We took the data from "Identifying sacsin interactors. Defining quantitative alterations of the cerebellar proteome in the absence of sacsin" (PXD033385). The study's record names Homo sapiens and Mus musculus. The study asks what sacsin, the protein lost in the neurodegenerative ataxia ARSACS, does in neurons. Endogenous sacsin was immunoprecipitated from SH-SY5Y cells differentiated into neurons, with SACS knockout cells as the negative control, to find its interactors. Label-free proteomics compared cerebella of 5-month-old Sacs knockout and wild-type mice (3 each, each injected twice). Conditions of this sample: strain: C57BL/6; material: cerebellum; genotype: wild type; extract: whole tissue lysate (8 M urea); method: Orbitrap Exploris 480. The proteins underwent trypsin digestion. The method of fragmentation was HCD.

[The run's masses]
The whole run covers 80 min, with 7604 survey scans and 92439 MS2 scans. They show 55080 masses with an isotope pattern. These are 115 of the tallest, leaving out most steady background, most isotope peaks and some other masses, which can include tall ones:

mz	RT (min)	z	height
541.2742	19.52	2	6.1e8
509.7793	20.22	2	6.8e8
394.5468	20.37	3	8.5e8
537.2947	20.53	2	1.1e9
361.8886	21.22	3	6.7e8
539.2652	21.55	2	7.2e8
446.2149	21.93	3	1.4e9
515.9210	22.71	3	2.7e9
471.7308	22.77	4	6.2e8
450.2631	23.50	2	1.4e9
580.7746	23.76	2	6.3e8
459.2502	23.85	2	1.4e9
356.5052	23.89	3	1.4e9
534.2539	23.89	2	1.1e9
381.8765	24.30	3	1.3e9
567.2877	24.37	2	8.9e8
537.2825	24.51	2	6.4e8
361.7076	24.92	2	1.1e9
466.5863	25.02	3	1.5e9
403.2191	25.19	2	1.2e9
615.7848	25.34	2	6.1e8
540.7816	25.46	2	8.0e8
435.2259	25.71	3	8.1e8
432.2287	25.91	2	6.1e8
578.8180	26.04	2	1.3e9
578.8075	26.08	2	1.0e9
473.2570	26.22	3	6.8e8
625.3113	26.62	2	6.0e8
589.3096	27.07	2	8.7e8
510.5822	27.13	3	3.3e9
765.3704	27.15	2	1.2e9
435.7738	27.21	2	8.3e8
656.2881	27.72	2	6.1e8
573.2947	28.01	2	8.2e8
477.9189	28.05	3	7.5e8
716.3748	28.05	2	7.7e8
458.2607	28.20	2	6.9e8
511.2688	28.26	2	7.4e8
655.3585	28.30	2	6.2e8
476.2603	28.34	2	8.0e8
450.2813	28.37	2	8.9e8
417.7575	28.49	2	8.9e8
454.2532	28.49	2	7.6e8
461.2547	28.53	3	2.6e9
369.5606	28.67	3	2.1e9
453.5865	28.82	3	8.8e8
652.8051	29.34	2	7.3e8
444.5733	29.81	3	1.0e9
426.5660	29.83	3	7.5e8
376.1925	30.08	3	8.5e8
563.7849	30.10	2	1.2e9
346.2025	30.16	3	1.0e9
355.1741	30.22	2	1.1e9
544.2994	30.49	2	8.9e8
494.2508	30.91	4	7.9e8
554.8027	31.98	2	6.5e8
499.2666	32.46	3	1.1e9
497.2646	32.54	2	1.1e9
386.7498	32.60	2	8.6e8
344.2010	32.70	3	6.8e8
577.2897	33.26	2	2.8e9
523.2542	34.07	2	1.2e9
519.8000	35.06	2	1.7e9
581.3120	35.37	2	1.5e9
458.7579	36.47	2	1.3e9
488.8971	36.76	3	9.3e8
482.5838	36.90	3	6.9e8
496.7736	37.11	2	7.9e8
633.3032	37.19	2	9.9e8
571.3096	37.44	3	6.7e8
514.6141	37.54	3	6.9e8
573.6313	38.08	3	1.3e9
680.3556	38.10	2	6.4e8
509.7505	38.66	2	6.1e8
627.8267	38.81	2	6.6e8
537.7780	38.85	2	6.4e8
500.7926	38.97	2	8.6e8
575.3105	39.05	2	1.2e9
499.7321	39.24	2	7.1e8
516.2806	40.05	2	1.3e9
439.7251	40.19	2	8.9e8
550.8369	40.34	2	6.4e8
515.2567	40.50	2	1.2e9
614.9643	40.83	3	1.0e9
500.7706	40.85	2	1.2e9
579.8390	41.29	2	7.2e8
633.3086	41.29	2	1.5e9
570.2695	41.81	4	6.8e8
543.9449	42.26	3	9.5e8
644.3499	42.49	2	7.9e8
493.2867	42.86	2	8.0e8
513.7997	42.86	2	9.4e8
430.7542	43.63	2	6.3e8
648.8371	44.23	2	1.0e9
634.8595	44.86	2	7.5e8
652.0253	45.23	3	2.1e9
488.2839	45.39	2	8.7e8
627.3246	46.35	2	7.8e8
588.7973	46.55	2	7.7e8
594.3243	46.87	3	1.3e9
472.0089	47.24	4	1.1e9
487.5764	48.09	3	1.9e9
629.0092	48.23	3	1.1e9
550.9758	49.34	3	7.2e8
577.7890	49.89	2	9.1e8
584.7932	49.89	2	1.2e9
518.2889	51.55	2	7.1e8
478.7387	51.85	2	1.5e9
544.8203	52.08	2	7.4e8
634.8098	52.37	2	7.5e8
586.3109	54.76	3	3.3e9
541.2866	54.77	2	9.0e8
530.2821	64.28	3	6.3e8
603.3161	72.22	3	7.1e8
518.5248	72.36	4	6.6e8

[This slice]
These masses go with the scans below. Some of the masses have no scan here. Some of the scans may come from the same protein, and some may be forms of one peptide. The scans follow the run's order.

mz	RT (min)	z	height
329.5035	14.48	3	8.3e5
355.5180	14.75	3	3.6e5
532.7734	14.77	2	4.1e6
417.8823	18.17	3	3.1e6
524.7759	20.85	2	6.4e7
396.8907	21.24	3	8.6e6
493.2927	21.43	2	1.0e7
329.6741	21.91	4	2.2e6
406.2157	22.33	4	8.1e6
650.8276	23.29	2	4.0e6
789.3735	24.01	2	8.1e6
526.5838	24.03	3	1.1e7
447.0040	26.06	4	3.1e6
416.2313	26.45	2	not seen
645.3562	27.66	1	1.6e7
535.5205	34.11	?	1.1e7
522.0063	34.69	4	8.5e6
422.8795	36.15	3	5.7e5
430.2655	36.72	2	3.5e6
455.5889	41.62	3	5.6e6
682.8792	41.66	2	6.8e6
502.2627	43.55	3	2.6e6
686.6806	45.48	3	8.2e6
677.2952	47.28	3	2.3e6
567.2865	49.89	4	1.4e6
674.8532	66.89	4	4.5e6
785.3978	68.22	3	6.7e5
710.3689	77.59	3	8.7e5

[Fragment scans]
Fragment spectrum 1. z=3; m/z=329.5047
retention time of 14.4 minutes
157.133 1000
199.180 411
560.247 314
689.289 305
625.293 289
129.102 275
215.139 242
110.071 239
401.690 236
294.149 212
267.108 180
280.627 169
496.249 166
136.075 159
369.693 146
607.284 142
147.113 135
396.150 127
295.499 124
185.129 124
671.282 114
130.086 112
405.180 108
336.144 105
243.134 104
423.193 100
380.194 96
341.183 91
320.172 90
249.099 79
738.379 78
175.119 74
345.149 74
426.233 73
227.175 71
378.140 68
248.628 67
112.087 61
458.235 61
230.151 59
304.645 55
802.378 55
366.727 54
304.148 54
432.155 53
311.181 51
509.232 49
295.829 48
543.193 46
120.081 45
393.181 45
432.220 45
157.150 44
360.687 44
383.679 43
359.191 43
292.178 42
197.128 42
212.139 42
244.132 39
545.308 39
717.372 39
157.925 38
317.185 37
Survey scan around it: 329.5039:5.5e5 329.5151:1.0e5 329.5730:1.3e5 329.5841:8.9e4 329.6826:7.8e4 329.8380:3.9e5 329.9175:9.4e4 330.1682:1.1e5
Explained peaks:
y1 +K: 147.113
y2 +M[Oxidation]: 294.149
y3 +E: 423.193
y4 +H: 560.247
y4^2+: 280.627
y5 +E: 689.289
y5^2+: 345.149
y6 +I: 802.378
y6^2+: 401.690
y7^2+ +L: 458.235
b2 +AL: 185.129
y1-H2O: 129.102
y1-NH3: 130.086
y2-CH4SO: 230.151
y3-CH4SO: 359.191
y3-H2O: 405.180
y4-CH4SO: 496.249
y4-CH4SO^2+: 248.628
y5-CH4SO: 625.293
y5-H2O: 671.282
y5-H2O^2+: 336.144
y6-CH4SO: 738.379
y6-CH4SO^2+: 369.693
y6-NH3^2+: 393.181
y7-CH4SO^2+: 426.233
a2: 157.133
internal LI-CO: 199.180
internal IE-CO: 215.139
internal LI: 227.175
internal IE: 243.134
internal EH-H2O: 249.099
internal EH: 267.108
internal EHE-H2O: 378.140
internal IEH: 380.194
internal EHE: 396.150
internal IEHE: 509.232
imm(H): 110.071
Best hit: ALIEHEM[Oxidation]K [99%]
Protein: Acyl-protein thioesterase 2 (Lypla2, Q9WTL7)

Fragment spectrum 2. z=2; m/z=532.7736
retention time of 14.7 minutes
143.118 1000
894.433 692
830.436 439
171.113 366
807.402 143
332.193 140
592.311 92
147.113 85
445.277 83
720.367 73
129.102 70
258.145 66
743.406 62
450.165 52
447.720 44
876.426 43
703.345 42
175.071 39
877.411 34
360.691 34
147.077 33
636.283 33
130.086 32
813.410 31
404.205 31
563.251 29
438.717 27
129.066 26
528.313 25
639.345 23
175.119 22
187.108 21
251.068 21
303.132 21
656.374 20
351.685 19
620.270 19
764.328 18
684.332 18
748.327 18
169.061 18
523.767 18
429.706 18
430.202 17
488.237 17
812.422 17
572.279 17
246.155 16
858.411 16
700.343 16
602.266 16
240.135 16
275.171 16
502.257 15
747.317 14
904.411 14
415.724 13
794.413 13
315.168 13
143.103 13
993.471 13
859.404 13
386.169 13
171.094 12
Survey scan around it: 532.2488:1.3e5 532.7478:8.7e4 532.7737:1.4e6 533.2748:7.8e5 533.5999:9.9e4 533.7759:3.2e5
Explained peaks:
y1 +K: 147.113
y2 +Q: 275.171
y3 +G: 332.193
y4 +I: 445.277
y5 +M[Oxidation]: 592.311
y6 +Q: 720.367
y6^2+: 360.691
y7 +S: 807.402
y7^2+: 404.205
y8 +S: 894.433
y8^2+: 447.720
b2 +AV: 171.113
b3 +S: 258.145
b6 +SQM[Oxidation]: 620.270
y1-H2O: 129.102
y1-NH3: 130.086
y3-NH3: 315.168
y5-CH4SO: 528.313
y6-CH4SO: 656.374
y6-NH3: 703.345
y7-CH4SO: 743.406
y8-CH4SO: 830.436
y8-H2O: 876.426
y8-NH3: 877.411
y8-CH4SO^2+: 415.724
y8-H2O^2+: 438.717
b3-H2O: 240.135
b6-H2O: 602.266
a2: 143.118
precursor-H2O^2+: 523.767
internal SS-CO: 147.077
internal SS: 175.071
internal VS: 187.108
internal SSQ: 303.132
internal SSQM[Oxidation]: 450.165
Best hit: AVSSQM[Oxidation]IGQK [99%]
Protein: Succinate--CoA ligase [ADP-forming] subunit beta, mitochondrial (Sucla2, Q9Z2I9)

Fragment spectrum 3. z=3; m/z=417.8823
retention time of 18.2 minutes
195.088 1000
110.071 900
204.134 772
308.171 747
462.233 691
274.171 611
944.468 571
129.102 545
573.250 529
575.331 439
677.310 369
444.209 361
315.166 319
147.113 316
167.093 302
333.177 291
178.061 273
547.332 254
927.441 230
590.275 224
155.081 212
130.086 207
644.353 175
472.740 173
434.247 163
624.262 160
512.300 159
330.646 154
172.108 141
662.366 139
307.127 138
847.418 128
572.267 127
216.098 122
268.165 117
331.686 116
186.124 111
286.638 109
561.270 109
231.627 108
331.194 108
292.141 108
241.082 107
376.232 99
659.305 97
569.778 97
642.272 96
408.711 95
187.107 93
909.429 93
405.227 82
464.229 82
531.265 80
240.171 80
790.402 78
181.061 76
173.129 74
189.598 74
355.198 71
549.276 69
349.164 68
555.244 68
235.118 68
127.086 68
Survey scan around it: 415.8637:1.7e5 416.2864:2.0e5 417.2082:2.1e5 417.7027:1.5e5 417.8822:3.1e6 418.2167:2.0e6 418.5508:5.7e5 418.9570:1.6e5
Explained peaks:
y1 +K: 147.113
y2 +G: 204.134
y3 +E: 333.177
y3^2+: 167.093
y5 +QE: 590.275
y6 +S: 677.310
y7 +L: 790.402
y8 +G: 847.418
y9 +P: 944.468
y9^2+: 472.740
y11^2+ +GH: 569.778
b3 +LGH: 308.171
b4 +P: 405.227
b5^2+ +G: 231.627
b6 +L: 575.331
b7 +S: 662.366
b7^2+: 331.686
y1-H2O: 129.102
y1-NH3: 130.086
y2-H2O: 186.124
y2-NH3: 187.107
y3-H2O: 315.166
y4-H2O: 444.209
y5-H2O: 572.267
y5-NH3: 573.250
y5-H2O^2+: 286.638
y6-H2O: 659.305
y6-NH3^2+: 330.646
y9-NH3: 927.441
y9-NH3^2+: 464.229
y11-NH3^2+: 561.270
b7-H2O: 644.353
a6: 547.332
internal PG-CO: 127.086
internal PG: 155.081
internal GH: 195.088
internal SQ: 216.098
internal HP: 235.118
internal PGL: 268.165
internal GHP: 292.141
internal GHPG: 349.164
internal PGLS: 355.198
imm(H): 110.071
Best hit: LGHPGLSQEEGK [99%]
Protein: Liprin-alpha 4 (Ppfia4, B8QI36)

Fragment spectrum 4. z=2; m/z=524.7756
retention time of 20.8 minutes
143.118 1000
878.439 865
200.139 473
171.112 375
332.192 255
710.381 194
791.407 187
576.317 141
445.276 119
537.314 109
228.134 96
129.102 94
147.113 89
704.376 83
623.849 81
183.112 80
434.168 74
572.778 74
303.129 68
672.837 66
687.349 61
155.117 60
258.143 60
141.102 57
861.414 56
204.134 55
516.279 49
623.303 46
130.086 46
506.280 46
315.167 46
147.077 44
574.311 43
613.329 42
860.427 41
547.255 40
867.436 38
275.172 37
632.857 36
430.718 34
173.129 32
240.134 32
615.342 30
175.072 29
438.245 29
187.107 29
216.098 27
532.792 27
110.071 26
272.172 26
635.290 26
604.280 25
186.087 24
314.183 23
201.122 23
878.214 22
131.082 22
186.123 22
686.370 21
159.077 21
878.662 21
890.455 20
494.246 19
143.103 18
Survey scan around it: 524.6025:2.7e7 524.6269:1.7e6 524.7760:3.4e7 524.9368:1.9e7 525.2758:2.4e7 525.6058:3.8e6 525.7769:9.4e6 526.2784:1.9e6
Relative to scan 2, this peptide measures about 16.00 Da lighter. The peaks in common include scan 2's b2, b3, y1, y2, y3 and y4. Shifted by that mass: scan 2's b6 to 604.280, y5 to 576.317, y6 to 704.376, y7 to 791.407, y8 to 878.439.
Explained peaks:
y1 +K: 147.113
y2 +Q: 275.172
y3 +G: 332.192
y4 +I: 445.276
y5 +M: 576.317
y6 +Q: 704.376
y7 +S: 791.407
y8 +S: 878.439
b2 +AV: 171.112
b3 +S: 258.143
b6 +SQM: 604.280
y1-H2O: 129.102
y1-NH3: 130.086
y3-H2O: 314.183
y3-NH3: 315.167
y6-NH3: 687.349
y8-H2O: 860.427
y8-NH3: 861.414
y8-H2O^2+: 430.718
b3-H2O: 240.134
a2: 143.118
internal SS-CO: 147.077
internal SS: 175.072
internal GQ: 186.087
internal VS: 187.107
internal SQ: 216.098
internal SSQ: 303.129
internal SSQM: 434.168
Best hit: AVSSQMIGQK [99%]
Protein: Succinate--CoA ligase [ADP-forming] subunit beta, mitochondrial (Sucla2, Q9Z2I9)

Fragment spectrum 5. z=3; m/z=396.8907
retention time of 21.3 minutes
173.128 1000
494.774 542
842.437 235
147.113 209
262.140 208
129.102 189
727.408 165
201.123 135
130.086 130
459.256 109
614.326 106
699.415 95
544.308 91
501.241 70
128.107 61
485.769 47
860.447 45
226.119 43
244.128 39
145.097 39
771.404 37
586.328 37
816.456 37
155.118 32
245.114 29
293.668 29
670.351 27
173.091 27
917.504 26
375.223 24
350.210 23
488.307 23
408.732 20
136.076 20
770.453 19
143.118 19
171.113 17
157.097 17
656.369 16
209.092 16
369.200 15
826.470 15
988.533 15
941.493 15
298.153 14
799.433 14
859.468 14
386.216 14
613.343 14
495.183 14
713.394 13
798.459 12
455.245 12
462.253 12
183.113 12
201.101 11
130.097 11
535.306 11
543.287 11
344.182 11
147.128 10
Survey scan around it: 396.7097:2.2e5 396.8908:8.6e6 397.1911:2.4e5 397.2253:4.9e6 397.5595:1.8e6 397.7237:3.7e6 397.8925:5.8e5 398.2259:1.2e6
Explained peaks:
y1 +K: 147.113
y2 +D: 262.140
y3 +I: 375.223
y4 +I: 488.307
y7 +GRD: 816.456
y7^2+: 408.732
y8 +T: 917.504
y8^2+: 459.256
y9 +A: 988.533
y9^2+: 494.774
y10^2+ +V: 544.308
b2 +TV: 201.123
b6: 586.328
b6^2+: 293.668
y1-H2O: 129.102
y1-NH3: 130.086
y2-H2O: 244.128
y2-NH3: 245.114
y7-NH3: 799.433
y9-H2O^2+: 485.769
y10-H2O^2+: 535.306
b2-H2O: 183.113
a2: 173.128
internal VA-CO: 143.118
internal AT-CO: 145.097
internal VA: 171.113
internal AT: 173.091
internal ATGR: 386.216
Best hit: TVATGRDIIDK [99%]
Protein: Unconventional myosin-Id (Myo1d, Q5SYD0)

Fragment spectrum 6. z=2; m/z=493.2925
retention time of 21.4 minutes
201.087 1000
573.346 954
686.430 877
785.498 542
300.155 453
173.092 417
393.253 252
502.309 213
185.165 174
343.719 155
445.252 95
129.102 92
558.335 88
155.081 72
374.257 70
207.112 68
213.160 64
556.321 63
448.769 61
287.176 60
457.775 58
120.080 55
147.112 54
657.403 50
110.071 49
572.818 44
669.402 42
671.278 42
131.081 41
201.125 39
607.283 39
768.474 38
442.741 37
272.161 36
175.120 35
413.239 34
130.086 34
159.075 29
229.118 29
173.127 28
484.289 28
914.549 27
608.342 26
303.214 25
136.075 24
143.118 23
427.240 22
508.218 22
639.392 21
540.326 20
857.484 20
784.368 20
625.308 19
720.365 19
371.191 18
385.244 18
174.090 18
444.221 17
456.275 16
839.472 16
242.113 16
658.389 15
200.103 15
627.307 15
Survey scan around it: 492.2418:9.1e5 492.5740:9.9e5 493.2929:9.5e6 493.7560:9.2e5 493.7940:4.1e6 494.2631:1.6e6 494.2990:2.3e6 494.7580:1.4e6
Explained peaks:
y1 +K: 147.112
y2 +R: 303.214
y4 +QA: 502.309
y5 +A: 573.346
y5^2+: 287.176
y6 +I: 686.430
y6^2+: 343.719
y7 +V: 785.498
y7^2+: 393.253
y8 +E: 914.549
y8^2+: 457.775
b2 +AE: 201.087
b3 +V: 300.155
b4 +I: 413.239
b8: 839.472
y1-H2O: 129.102
y1-NH3: 130.086
y5-NH3: 556.321
y6-NH3: 669.402
y7-NH3: 768.474
y8-H2O^2+: 448.769
a2: 173.092
a3: 272.161
a4: 385.244
precursor-H2O^2+: 484.289
internal VI-CO: 185.165
internal AQ: 200.103
internal EV-CO: 201.125
internal VI: 213.160
internal EV: 229.118
internal AQAR: 427.240
Best hit: AEVIAQARK [99%]
Protein: Dihydropyrimidinase-related protein 2 (Dpysl2, O08553)

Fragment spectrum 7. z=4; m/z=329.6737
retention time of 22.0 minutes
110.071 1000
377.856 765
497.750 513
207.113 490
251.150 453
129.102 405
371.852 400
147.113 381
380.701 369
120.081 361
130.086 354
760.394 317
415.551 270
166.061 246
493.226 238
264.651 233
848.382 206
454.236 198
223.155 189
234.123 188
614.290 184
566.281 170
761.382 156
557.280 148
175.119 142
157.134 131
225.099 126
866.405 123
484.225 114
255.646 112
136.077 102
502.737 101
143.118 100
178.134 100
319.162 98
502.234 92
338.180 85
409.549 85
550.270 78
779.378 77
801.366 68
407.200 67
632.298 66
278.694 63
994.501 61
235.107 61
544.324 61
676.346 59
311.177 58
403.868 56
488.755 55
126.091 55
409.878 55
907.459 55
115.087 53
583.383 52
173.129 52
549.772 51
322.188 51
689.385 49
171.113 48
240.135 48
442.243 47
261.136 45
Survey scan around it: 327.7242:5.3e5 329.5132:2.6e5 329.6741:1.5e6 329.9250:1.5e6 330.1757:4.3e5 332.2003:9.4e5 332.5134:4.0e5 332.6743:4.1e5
Explained peaks:
y1 +K: 147.113
y3 +GD: 319.162
y7: 760.394
y7^2+: 380.701
y8 +F: 907.459
y8^2+: 454.236
y9 +S: 994.501
y9^2+: 497.750
y10^2+ +H: 566.281
y10^3+: 377.856
y11^3+ +L: 415.551
b3 +ALH: 322.188
y1-H2O: 129.102
y1-NH3: 130.086
y10-H2O^2+: 557.280
a2: 157.134
internal GI-CO: 143.118
internal GI: 171.113
internal SF-CO: 207.113
internal LH-CO: 223.155
internal HS: 225.099
internal SF: 235.107
internal LH: 251.150
internal LHS: 338.180
internal GIRD: 442.243
imm(H): 110.071
imm(F): 120.081
Best hit: ALHSFGIRDGDK [99%]
Protein: Tubulin-specific chaperone cofactor E-like protein (Tbcel, Q8C5W3)

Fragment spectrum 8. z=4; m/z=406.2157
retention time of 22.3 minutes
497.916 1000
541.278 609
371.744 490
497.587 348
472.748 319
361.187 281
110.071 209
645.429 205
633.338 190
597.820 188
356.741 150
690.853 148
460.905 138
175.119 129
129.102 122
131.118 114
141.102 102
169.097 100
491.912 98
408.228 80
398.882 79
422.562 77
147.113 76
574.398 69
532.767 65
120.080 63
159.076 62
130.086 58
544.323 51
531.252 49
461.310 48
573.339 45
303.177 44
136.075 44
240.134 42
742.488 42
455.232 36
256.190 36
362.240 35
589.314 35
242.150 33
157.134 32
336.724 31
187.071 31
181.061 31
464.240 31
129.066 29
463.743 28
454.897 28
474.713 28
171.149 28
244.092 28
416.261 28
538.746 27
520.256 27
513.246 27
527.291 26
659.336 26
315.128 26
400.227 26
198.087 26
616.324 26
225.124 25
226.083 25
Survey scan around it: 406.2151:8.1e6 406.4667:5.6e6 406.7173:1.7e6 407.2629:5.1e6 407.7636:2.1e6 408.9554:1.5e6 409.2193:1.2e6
Explained peaks:
y1 +R: 175.119
y2 +Q: 303.177
y3 +L: 416.261
y4 +Q: 544.323
y6^2+ +RD: 408.228
y7^2+ +E: 472.748
y8^2+ +H: 541.278
y8^3+: 361.187
y9^2+ +L: 597.820
y9^3+: 398.882
y10^2+ +A: 633.338
y10^3+: 422.562
y11^2+ +D: 690.853
y11^3+: 460.905
b2 +LQ: 242.150
y4-NH3: 527.291
y7-H2O^2+: 463.743
y7-NH3^2+: 464.240
y8-NH3^2+: 532.767
b2-NH3: 225.124
b9-NH3^2+: 531.252
internal DA-CO: 159.076
internal DA: 187.071
internal QD: 244.092
internal QDA: 315.128
imm(H): 110.071
Best hit: LQDALHERDQLQR [70%] or LQDAIHERDQLQR [30%]
I/L variants: identical fragment masses.
Protein: Liprin-alpha 4 (Ppfia4, B8QI36)

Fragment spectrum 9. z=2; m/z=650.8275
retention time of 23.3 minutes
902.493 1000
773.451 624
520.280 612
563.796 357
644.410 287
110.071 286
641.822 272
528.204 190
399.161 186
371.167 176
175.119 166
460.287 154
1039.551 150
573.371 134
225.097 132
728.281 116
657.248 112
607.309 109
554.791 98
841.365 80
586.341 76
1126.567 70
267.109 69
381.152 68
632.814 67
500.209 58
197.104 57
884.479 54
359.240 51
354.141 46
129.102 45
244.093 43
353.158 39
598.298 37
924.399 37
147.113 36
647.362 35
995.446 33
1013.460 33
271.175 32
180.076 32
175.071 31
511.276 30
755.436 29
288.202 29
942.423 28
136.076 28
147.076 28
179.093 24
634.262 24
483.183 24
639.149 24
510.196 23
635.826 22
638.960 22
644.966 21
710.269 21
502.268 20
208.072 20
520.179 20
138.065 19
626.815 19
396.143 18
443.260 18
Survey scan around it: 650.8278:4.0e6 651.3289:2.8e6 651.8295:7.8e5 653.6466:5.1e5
Explained peaks:
y1 +R: 175.119
y2 +L: 288.202
y3 +A: 359.240
y4 +T: 460.287
y5 +I: 573.371
y6 +A: 644.410
y7 +E: 773.451
y8 +E: 902.493
y9 +H: 1039.551
y9^2+: 520.280
y10^2+ +S: 563.796
y11^2+ +S: 607.309
b2 +SS: 175.071
b4 +SH: 399.161
b5 +E: 528.204
b6 +E: 657.248
b7 +A: 728.281
b8 +I: 841.365
b9 +T: 942.423
b10 +A: 1013.460
y2-NH3: 271.175
y4-NH3: 443.260
y7-H2O: 755.436
y8-H2O: 884.479
y9-H2O^2+: 511.276
y10-H2O^2+: 554.791
b3-H2O: 244.093
b4-H2O: 381.152
b5-H2O: 510.196
b7-H2O: 710.269
b9-H2O: 924.399
b10-H2O: 995.446
a2: 147.076
a4: 371.167
a5: 500.209
precursor-H2O^2+: 641.822
internal SH-CO: 197.104
internal SH: 225.097
internal HE: 267.109
internal SHE: 354.141
internal SHEE: 483.183
imm(H): 110.071
Best hit: SSSHEEAITALR [99%]
Protein: InaD-like protein (Patj, Q63ZW7)

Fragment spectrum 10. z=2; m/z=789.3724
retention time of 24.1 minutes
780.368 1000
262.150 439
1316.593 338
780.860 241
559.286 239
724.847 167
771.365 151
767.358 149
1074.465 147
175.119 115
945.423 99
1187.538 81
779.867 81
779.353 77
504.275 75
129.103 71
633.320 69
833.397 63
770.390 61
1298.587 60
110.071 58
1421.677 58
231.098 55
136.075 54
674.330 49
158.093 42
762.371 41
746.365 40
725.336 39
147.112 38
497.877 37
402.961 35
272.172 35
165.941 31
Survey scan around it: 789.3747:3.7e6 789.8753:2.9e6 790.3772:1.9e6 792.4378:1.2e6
Explained peaks:
y1 +R: 175.119
y2 +S: 262.150
y4 +LE: 504.275
y5 +E: 633.320
y6 +E: 762.371
y7 +A: 833.397
y9^2+ +QR: 559.286
y11^2+ +TE: 674.330
y12^2+ +T: 724.847
b2 +ET: 231.098
b8: 945.423
b9 +E: 1074.465
b10 +L: 1187.538
b11 +E: 1316.593
y1-NH3: 158.093
b11-H2O: 1298.587
precursor-H2O^2+: 780.368
precursor-NH3^2+: 780.860
Best hit: ETTEQRAEELESR [99%]
Protein: Liprin-alpha-3 (Ppfia3, P60469)

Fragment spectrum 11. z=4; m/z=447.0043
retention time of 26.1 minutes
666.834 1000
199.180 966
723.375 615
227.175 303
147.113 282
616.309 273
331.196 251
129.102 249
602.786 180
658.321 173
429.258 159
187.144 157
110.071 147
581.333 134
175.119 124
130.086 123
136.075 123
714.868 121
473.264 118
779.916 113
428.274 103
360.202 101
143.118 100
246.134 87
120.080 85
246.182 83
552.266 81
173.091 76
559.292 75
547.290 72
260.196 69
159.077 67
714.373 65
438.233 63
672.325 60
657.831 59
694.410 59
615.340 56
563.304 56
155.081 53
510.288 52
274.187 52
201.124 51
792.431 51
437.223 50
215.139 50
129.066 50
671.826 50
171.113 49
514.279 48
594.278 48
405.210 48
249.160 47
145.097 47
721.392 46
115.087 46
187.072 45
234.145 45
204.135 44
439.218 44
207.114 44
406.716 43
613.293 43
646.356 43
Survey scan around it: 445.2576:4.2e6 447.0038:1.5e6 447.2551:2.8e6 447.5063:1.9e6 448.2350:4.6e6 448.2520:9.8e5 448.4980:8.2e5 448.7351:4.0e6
Explained peaks:
y1 +K: 147.113
y7^2+: 473.264
y9^2+ +GD: 559.292
y10^2+ +N: 616.309
y11^2+ +T: 666.834
y12^2+ +L: 723.375
y13^2+ +L: 779.916
b2 +LL: 227.175
y1-H2O: 129.102
y1-NH3: 130.086
y11-H2O^2+: 657.831
y11-NH3^2+: 658.321
y12-H2O^2+: 714.373
y12-NH3^2+: 714.868
a2: 199.180
internal LT-CO: 187.144
internal LT: 215.139
Best hit: LLLLTNGDRQTQREK [99%]
Protein: N-acylneuraminate-9-phosphatase (Nanp, Q9CPT3)

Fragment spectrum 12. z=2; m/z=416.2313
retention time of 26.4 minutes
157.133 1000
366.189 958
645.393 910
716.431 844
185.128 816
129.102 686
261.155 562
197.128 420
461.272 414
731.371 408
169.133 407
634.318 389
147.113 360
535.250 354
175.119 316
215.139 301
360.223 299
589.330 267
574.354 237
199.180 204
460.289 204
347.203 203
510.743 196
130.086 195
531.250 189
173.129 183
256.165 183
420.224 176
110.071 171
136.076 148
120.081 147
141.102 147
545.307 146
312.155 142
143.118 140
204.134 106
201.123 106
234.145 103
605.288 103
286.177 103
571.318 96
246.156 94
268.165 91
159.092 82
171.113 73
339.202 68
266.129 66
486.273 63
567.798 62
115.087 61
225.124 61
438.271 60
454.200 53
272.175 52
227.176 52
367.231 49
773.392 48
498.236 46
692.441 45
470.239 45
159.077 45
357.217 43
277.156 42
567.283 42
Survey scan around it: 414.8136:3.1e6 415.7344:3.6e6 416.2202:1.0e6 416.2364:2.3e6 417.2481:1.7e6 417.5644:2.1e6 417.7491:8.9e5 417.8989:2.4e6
Explained peaks:
y1 +K: 147.113
y2 +N: 261.155
y3 +V: 360.223
y4 +T: 461.272
y5 +L: 574.354
y6 +A: 645.393
y1-H2O: 129.102
y1-NH3: 130.086
a2: 159.077
internal ALT-H2O: 268.165
internal ALT: 286.177
Best hit: EGALTVNK [98%]
Protein: Uncharacterized protein (Q3UNT5)

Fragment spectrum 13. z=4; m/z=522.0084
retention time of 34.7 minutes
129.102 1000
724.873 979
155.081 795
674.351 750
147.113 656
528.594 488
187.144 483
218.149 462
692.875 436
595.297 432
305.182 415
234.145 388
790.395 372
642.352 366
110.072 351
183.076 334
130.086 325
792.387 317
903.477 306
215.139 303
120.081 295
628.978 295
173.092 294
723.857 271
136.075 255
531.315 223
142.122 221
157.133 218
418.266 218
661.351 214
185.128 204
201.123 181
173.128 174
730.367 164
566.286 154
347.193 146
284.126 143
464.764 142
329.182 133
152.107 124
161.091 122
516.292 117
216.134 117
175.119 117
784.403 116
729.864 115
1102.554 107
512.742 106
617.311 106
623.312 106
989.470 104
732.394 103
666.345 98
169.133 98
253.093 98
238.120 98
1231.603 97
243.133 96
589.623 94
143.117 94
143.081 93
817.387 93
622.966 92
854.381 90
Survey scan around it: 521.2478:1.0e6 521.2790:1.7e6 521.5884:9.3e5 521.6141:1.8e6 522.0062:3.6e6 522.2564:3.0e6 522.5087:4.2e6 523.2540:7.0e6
Explained peaks:
y1 +K: 147.113
y2 +S: 234.145
y3 +A: 305.182
y4 +L: 418.266
y6 +NE: 661.351
y7 +E: 790.395
y8 +L: 903.477
y9^2+ +K: 516.292
y12^2+ +AND: 666.345
y13^2+ +D: 723.857
y14^2+ +H: 792.387
y14^3+: 528.594
y15^3+ +L: 566.286
y16^3+ +S: 595.297
y17^3+ +T: 628.978
y1-H2O: 129.102
y1-NH3: 130.086
y2-H2O: 216.134
y4-NH3^2+: 201.123
b2-H2O: 183.076
b3-H2O: 284.126
a2: 173.092
imm(H): 110.072
Best hit: EATSLHDANDKLENELASK [99%]
Protein: Liprin-alpha-3 (Ppfia3, P60469)

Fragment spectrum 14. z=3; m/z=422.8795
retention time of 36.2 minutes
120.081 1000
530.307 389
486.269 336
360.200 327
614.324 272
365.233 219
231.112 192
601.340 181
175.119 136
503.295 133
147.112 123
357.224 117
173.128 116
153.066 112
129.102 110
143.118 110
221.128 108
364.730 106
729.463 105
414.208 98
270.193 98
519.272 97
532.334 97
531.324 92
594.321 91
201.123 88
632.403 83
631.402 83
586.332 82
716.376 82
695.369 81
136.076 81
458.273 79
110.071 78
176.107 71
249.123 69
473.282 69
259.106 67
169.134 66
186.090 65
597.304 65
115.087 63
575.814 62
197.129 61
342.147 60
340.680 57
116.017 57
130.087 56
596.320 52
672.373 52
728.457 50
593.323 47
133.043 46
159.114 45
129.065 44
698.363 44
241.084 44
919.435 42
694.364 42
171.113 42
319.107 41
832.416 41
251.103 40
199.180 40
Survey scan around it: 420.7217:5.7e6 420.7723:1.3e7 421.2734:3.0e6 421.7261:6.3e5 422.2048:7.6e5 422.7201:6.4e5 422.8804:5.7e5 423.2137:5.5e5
Explained peaks:
y1 +R: 175.119
y3 +GQ: 360.200
y4 +L: 473.282
y5 +G: 530.307
y6 +A: 601.340
y7 +A: 672.373
y8 +C[Carbamidomethyl]: 832.416
y9 +S: 919.435
b2 +VT: 201.123
a2: 173.128
internal SC[Carbamidomethyl]A: 319.107
imm(F): 120.081
imm(C(cam)): 133.043
Best hit: VTFSC[Carbamidomethyl]AAGLGQR [99%]
Protein: Dynactin subunit 1 (Dctn1, O08788)

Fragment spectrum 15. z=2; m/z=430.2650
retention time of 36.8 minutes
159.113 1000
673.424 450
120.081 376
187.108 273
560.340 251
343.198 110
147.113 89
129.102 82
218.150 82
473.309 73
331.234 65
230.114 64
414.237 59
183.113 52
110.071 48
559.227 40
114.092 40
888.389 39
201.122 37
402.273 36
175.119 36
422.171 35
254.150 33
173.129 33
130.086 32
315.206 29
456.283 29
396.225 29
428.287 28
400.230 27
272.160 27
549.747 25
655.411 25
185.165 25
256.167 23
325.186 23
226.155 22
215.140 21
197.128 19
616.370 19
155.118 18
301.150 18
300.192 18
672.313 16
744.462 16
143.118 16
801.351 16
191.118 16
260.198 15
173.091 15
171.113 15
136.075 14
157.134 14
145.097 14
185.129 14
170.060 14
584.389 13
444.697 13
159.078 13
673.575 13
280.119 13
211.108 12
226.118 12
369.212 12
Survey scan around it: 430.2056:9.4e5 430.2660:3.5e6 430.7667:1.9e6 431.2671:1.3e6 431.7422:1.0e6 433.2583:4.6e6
Explained peaks:
y1 +K: 147.113
y2 +A: 218.150
y3 +L: 331.234
y4 +A: 402.273
y5 +A: 473.309
y6 +S: 560.340
y7 +L: 673.424
b2 +SV: 187.108
b3 +L: 300.192
y1-H2O: 129.102
y1-NH3: 130.086
y2-NH3: 201.122
y5-NH3: 456.283
y6-NH3^2+: 272.160
y7-H2O: 655.411
b4-H2O: 369.212
a2: 159.113
internal AL-CO: 157.134
internal SA: 159.078
internal AL: 185.129
internal SAA: 230.114
internal AAL: 256.167
internal LSAA: 343.198
Best hit: SVLSAALAK [99%]
Protein: PDZ domain-containing protein 8 (Pdzd8, B9EJ80)

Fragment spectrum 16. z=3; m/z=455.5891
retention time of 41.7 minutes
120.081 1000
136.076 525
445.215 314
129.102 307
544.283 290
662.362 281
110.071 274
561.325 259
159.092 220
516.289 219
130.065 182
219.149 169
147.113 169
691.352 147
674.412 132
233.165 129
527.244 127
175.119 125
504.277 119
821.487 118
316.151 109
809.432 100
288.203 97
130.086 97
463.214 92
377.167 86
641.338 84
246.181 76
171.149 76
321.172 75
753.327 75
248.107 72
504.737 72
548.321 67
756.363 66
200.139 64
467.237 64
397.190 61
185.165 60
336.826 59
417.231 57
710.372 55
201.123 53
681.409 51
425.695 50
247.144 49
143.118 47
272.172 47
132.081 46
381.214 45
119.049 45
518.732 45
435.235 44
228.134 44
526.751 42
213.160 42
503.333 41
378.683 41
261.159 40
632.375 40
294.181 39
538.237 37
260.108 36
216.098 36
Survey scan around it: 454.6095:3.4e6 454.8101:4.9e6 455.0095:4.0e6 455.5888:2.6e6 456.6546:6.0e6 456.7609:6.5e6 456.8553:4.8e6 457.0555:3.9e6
Explained peaks:
y1 +K: 147.113
y2 +V: 246.181
y5 +SDI: 561.325
y6 +I: 674.412
b5: 445.215
b6 +V: 544.283
b7 +F: 691.352
y1-H2O: 129.102
y1-NH3: 130.086
a6: 516.289
internal ISD: 316.151
imm(F): 120.081
Best hit: RSGSGVFISDIVK [99%]
Protein: InaD-like protein (Patj, Q63ZW7)
Probable second peptide in the scan: SQHERDPWYQWDHSELR (5+), giving y1 175.119, b2 216.098, y2 288.203, y4 504.277, y5 641.338, b6 753.327, y6 756.363

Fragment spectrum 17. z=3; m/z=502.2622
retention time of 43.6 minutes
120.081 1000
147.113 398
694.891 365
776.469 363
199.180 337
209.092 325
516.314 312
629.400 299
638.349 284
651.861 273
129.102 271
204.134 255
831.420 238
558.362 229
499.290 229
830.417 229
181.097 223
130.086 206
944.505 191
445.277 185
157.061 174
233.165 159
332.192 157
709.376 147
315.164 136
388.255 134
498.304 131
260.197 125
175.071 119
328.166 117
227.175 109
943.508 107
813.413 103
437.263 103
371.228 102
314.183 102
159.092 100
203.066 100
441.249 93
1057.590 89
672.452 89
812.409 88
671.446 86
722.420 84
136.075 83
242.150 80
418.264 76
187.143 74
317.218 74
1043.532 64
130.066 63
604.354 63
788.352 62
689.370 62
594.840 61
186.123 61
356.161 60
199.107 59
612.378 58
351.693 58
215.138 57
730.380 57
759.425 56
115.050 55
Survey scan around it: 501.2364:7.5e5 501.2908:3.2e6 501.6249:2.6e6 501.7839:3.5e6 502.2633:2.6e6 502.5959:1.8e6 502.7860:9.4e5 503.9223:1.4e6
Explained peaks:
y1 +K: 147.113
y2 +I: 260.197
y3 +G: 317.218
y4 +T: 418.264
y10^2+: 594.840
y11^2+ +N: 651.861
y12^2+ +D: 709.376
b2 +SD: 203.066
b7: 788.352
y1-H2O: 129.102
y1-NH3: 130.086
a2: 175.071
imm(W): 159.092
Best hit: SDNSRVELWTGIK [99%]
Protein: Selenoprotein H (Selenoh, Q3UQA7)
Probable second peptide in the scan: ILDRC[Carbamidomethyl]ATILLQGK (3+), giving y2 204.134, b2 227.175, y3 332.192, y4 445.277, b4 498.304, y5 558.362, y6 671.446, b7 830.417, b8 943.508

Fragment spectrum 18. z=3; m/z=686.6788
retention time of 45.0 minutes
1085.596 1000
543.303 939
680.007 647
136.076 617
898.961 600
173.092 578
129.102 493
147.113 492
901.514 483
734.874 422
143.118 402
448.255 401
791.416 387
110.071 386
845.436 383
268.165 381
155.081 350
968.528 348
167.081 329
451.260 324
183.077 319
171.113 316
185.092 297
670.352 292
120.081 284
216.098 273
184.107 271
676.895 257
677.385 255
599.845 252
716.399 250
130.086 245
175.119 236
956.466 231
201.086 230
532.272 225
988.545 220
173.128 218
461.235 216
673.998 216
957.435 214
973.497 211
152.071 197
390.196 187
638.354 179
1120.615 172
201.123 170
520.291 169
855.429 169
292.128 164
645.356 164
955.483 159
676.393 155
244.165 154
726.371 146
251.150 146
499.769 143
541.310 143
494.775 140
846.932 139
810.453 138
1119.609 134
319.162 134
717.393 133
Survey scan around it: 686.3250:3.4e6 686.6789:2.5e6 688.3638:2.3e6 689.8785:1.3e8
Explained peaks:
y1 +K: 147.113
y7: 810.453
y9 +GT: 968.528
y10^2+ +L: 541.310
y12^2+ +EE: 670.352
y13^2+ +E: 734.874
y14^2+ +L: 791.416
y16^2+ +SQ: 898.961
y1-H2O: 129.102
y1-NH3: 130.086
y15-NH3^2+: 846.932
y17-H2O^2+: 955.483
precursor-H2O^3+: 680.007
imm(H): 110.071
Best hit: QMSQLEEELGTAHRELGK selected as M+2 [99%]
Protein: Liprin-alpha-3 (Ppfia3, P60469)

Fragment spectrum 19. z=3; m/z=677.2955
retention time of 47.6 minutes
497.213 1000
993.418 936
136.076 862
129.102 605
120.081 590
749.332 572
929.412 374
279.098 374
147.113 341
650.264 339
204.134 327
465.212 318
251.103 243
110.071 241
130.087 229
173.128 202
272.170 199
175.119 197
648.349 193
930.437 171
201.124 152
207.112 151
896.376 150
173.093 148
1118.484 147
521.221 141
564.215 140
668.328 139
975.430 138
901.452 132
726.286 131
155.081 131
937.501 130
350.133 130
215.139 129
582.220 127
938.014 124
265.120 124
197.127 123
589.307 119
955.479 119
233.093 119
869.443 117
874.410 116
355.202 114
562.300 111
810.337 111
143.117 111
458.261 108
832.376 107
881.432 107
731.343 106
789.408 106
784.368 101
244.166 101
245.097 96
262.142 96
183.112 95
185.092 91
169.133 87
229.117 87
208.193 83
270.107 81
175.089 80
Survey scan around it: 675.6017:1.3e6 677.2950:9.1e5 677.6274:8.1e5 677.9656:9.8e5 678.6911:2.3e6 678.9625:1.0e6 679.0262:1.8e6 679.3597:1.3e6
Explained peaks:
y1 +K: 147.113
y2 +G: 204.134
y5 +DSD: 521.221
y6 +E: 650.264
y7 +V: 749.332
y8 +M[Oxidation]: 896.376
y9 +P: 993.418
y9^2+: 497.213
b2 +YD: 279.098
b3 +A: 350.133
b5 +TM: 582.220
b7 +VE: 810.337
y1-H2O: 129.102
y1-NH3: 130.087
y9-CH4SO^2+: 465.212
b5-H2O: 564.215
a2: 251.103
internal AT-H2O: 155.081
internal AT: 173.093
internal VE-CO: 201.124
internal VE: 229.117
internal PM[Oxidation]: 245.097
imm(Y): 136.076
Best hit: YDATMVEINPM[Oxidation]VEDSDGK [99%]
Protein: Succinate--CoA ligase [ADP-forming] subunit beta, mitochondrial (Sucla2, Q9Z2I9)

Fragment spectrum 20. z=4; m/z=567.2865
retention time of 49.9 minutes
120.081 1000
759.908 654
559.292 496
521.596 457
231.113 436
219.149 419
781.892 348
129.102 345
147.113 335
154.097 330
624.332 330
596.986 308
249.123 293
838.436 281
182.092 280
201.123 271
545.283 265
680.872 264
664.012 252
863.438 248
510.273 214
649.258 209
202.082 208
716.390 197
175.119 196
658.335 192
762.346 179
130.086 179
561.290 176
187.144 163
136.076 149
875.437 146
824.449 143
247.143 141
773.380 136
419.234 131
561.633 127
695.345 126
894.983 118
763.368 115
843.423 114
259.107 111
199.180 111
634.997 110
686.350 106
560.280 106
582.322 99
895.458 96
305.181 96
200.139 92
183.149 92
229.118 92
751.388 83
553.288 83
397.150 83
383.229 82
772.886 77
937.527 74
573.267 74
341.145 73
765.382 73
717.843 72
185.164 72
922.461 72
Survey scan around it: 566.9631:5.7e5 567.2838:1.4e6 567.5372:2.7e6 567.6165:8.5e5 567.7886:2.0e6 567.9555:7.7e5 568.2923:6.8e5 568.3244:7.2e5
Explained peaks:
y1 +K: 147.113
y3 +SA: 305.181
y9^2+: 545.283
y14^2+: 781.892
y14^3+: 521.596
y15^2+ +I: 838.436
y15^3+: 559.292
y16^2+ +L: 894.983
y16^3+: 596.986
y17^3+ +N: 634.997
y18^3+ +S: 664.012
y1-H2O: 129.102
y1-NH3: 130.086
y2-H2O: 200.139
y2-NH3: 201.123
y14-H2O^2+: 772.886
b2-H2O: 259.107
b5-H2O: 573.267
b6-H2O: 686.350
b7-H2O: 773.380
b12-H2O^2+: 658.335
a2: 249.123
internal SN: 202.082
imm(F): 120.081
Best hit: EFSNLISLGTDRRLDEDSAK [90%]
Protein: Liprin-alpha-3 (Ppfia3, P60469)
Probable second peptide in the scan: DIKPQLELIEDEEK (3+), giving b2 229.118, b5 582.322, y6 762.346, b7 824.449, y7 875.437

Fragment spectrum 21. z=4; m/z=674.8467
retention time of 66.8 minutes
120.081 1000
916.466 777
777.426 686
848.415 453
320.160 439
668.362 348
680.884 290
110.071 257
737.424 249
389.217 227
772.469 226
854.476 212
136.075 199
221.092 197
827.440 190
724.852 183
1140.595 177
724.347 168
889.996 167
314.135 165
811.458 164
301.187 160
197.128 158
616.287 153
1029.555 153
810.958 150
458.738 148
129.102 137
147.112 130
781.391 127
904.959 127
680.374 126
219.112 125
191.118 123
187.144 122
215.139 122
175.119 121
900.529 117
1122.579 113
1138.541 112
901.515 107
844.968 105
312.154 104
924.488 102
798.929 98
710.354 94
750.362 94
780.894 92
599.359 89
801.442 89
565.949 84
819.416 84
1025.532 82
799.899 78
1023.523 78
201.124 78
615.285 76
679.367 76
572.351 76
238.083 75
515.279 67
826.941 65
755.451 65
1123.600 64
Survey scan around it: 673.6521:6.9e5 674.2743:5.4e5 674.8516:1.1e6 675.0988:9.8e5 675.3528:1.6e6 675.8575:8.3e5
Explained peaks:
y1 +R: 175.119
y6: 680.374
y7 +P: 777.426
y7^2+: 389.217
y8 +F: 924.488
y9 +T: 1025.532
b11: 1140.595
y15-H2O^2+: 819.416
b3-H2O: 312.154
b10-H2O: 1023.523
b11-H2O: 1122.579
internal PTD: 314.135
internal FAT: 320.160
imm(F): 120.081
Best hit: ETVTQRPGATVPTDFATFPSSAFLR [90%]
Protein: Dynactin subunit 1 (Dctn1, O08788)

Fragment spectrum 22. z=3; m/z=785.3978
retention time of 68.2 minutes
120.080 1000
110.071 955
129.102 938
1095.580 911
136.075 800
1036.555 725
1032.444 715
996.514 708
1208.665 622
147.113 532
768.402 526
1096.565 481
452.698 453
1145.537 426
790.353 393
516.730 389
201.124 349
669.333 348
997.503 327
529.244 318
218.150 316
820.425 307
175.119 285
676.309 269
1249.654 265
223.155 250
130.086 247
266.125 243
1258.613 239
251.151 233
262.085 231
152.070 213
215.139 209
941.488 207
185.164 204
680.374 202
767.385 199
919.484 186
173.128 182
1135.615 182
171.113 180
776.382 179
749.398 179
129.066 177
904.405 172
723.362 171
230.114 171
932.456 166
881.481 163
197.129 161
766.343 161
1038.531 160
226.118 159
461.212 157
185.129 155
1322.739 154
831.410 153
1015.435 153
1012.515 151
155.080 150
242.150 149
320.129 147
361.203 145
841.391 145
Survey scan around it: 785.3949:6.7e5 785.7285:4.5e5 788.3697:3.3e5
Explained peaks:
y1 +K: 147.113
y5: 669.333
y6 +V: 768.402
y7 +L: 881.481
y8 +D: 996.514
y9 +V: 1095.580
y10 +I: 1208.665
b2 +HI: 251.151
b4 +DY: 529.244
b5 +F: 676.309
b6 +N: 790.353
b7 +N: 904.405
b7^2+: 452.698
b8 +Q: 1032.444
b8^2+: 516.730
b9 +I: 1145.537
b10 +I: 1258.613
y1-H2O: 129.102
y1-NH3: 130.086
b8-NH3: 1015.435
a2: 223.155
internal QI: 242.150
internal QH: 266.125
imm(H): 110.071
imm(F): 120.080
imm(Y): 136.075
Best hit: HIDYFNNQIIVDLVEQQHK selected as M+1 [90%]
Protein: Unconventional myosin-Id (Myo1d, Q5SYD0)

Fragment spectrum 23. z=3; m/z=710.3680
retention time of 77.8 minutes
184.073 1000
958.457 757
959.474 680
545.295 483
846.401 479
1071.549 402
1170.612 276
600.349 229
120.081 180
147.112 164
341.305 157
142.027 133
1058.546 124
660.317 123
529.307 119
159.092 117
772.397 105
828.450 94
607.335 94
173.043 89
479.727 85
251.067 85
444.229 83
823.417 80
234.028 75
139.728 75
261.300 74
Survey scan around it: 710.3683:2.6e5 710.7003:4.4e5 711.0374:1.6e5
Explained peaks:
y1 +K: 147.112
y5: 545.295
y6 +D: 660.317
y7 +W: 846.401
y8 +I: 959.474
y9 +V: 1058.546
b8: 772.397
b10 +AD: 958.457
b10^2+: 479.727
b11 +L: 1071.549
b12 +V: 1170.612
imm(W): 159.092
Best hit: GRISVGSDADLVIWDPDSVK [90%]
Protein: Dihydropyrimidinase-related protein 2 (Dpysl2, O08553)

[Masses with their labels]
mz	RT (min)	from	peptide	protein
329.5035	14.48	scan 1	ALIEHEM[Oxidation]K	Lypla2
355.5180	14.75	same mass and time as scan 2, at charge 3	AVSSQM[Oxidation]IGQK	Sucla2
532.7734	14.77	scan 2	AVSSQM[Oxidation]IGQK	Sucla2
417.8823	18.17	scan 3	LGHPGLSQEEGK	Ppfia4
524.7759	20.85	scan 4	AVSSQMIGQK	Sucla2
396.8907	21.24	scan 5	TVATGRDIIDK	Myo1d
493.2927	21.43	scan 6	AEVIAQARK	Dpysl2
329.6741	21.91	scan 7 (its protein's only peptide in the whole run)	ALHSFGIRDGDK	Tbcel (rests on one peptide)
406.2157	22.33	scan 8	LQDALHERDQLQR (I or L uncertain)	Ppfia4
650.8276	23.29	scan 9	SSSHEEAITALR	Patj
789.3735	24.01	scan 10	ETTEQRAEELESR	Ppfia3
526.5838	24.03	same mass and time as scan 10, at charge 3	ETTEQRAEELESR	Ppfia3
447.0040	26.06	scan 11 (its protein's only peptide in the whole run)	LLLLTNGDRQTQREK	Nanp (rests on one peptide)
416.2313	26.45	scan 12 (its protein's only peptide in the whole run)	EGALTVNK	Uncharacterized protein (Q3UNT5) (rests on one peptide)
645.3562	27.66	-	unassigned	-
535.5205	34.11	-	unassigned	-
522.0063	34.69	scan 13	EATSLHDANDKLENELASK	Ppfia3
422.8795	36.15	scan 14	VTFSC[Carbamidomethyl]AAGLGQR	Dctn1
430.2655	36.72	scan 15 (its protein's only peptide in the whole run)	SVLSAALAK	Pdzd8 (rests on one peptide)
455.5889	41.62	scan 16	RSGSGVFISDIVK	Patj
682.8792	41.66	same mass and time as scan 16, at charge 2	RSGSGVFISDIVK	Patj
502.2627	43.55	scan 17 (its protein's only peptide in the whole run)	SDNSRVELWTGIK	Selenoh (rests on one peptide)
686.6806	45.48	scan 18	QMSQLEEELGTAHRELGK selected as M+2	Ppfia3
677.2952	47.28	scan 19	YDATMVEINPM[Oxidation]VEDSDGK	Sucla2
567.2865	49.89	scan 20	EFSNLISLGTDRRLDEDSAK	Ppfia3
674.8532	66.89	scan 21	ETVTQRPGATVPTDFATFPSSAFLR	Dctn1
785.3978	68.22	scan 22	HIDYFNNQIIVDLVEQQHK selected as M+1	Myo1d
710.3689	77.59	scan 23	GRISVGSDADLVIWDPDSVK	Dpysl2

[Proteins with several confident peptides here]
- Scans 2, 4 and 19: 2 peptides of Succinate--CoA ligase [ADP-forming] subunit beta, mitochondrial (Sucla2, Q9Z2I9). These scans cover residues 130-139 and 250-267 of its 463 residues.
- Scans 3 and 8: 2 peptides of Liprin-alpha 4 (Ppfia4, B8QI36). These scans cover residues 58-70 and 714-725 of its 1187 residues.
- Scans 5 and 22: 2 peptides of Unconventional myosin-Id (Myo1d, Q5SYD0). These scans cover residues 319-329 and 432-450 of its 1006 residues.
- Scans 6 and 23: 2 peptides of Dihydropyrimidinase-related protein 2 (Dpysl2, O08553). These scans cover residues 261-269 and 399-418 of its 572 residues.
- Scans 9 and 16: 2 peptides of InaD-like protein (Patj, Q63ZW7). These scans cover residues 1530-1541 and 1587-1599 of its 1834 residues.
- Scans 10, 13, 18 and 20: 4 peptides of Liprin-alpha-3 (Ppfia3, P60469). These scans cover residues 262-279, 318-336, 625-637 and 1103-1122 of its 1194 residues.
- Scans 14 and 21: 2 peptides of Dynactin subunit 1 (Dctn1, O08788). These scans cover residues 1212-1236 and 1251-1262 of its 1281 residues.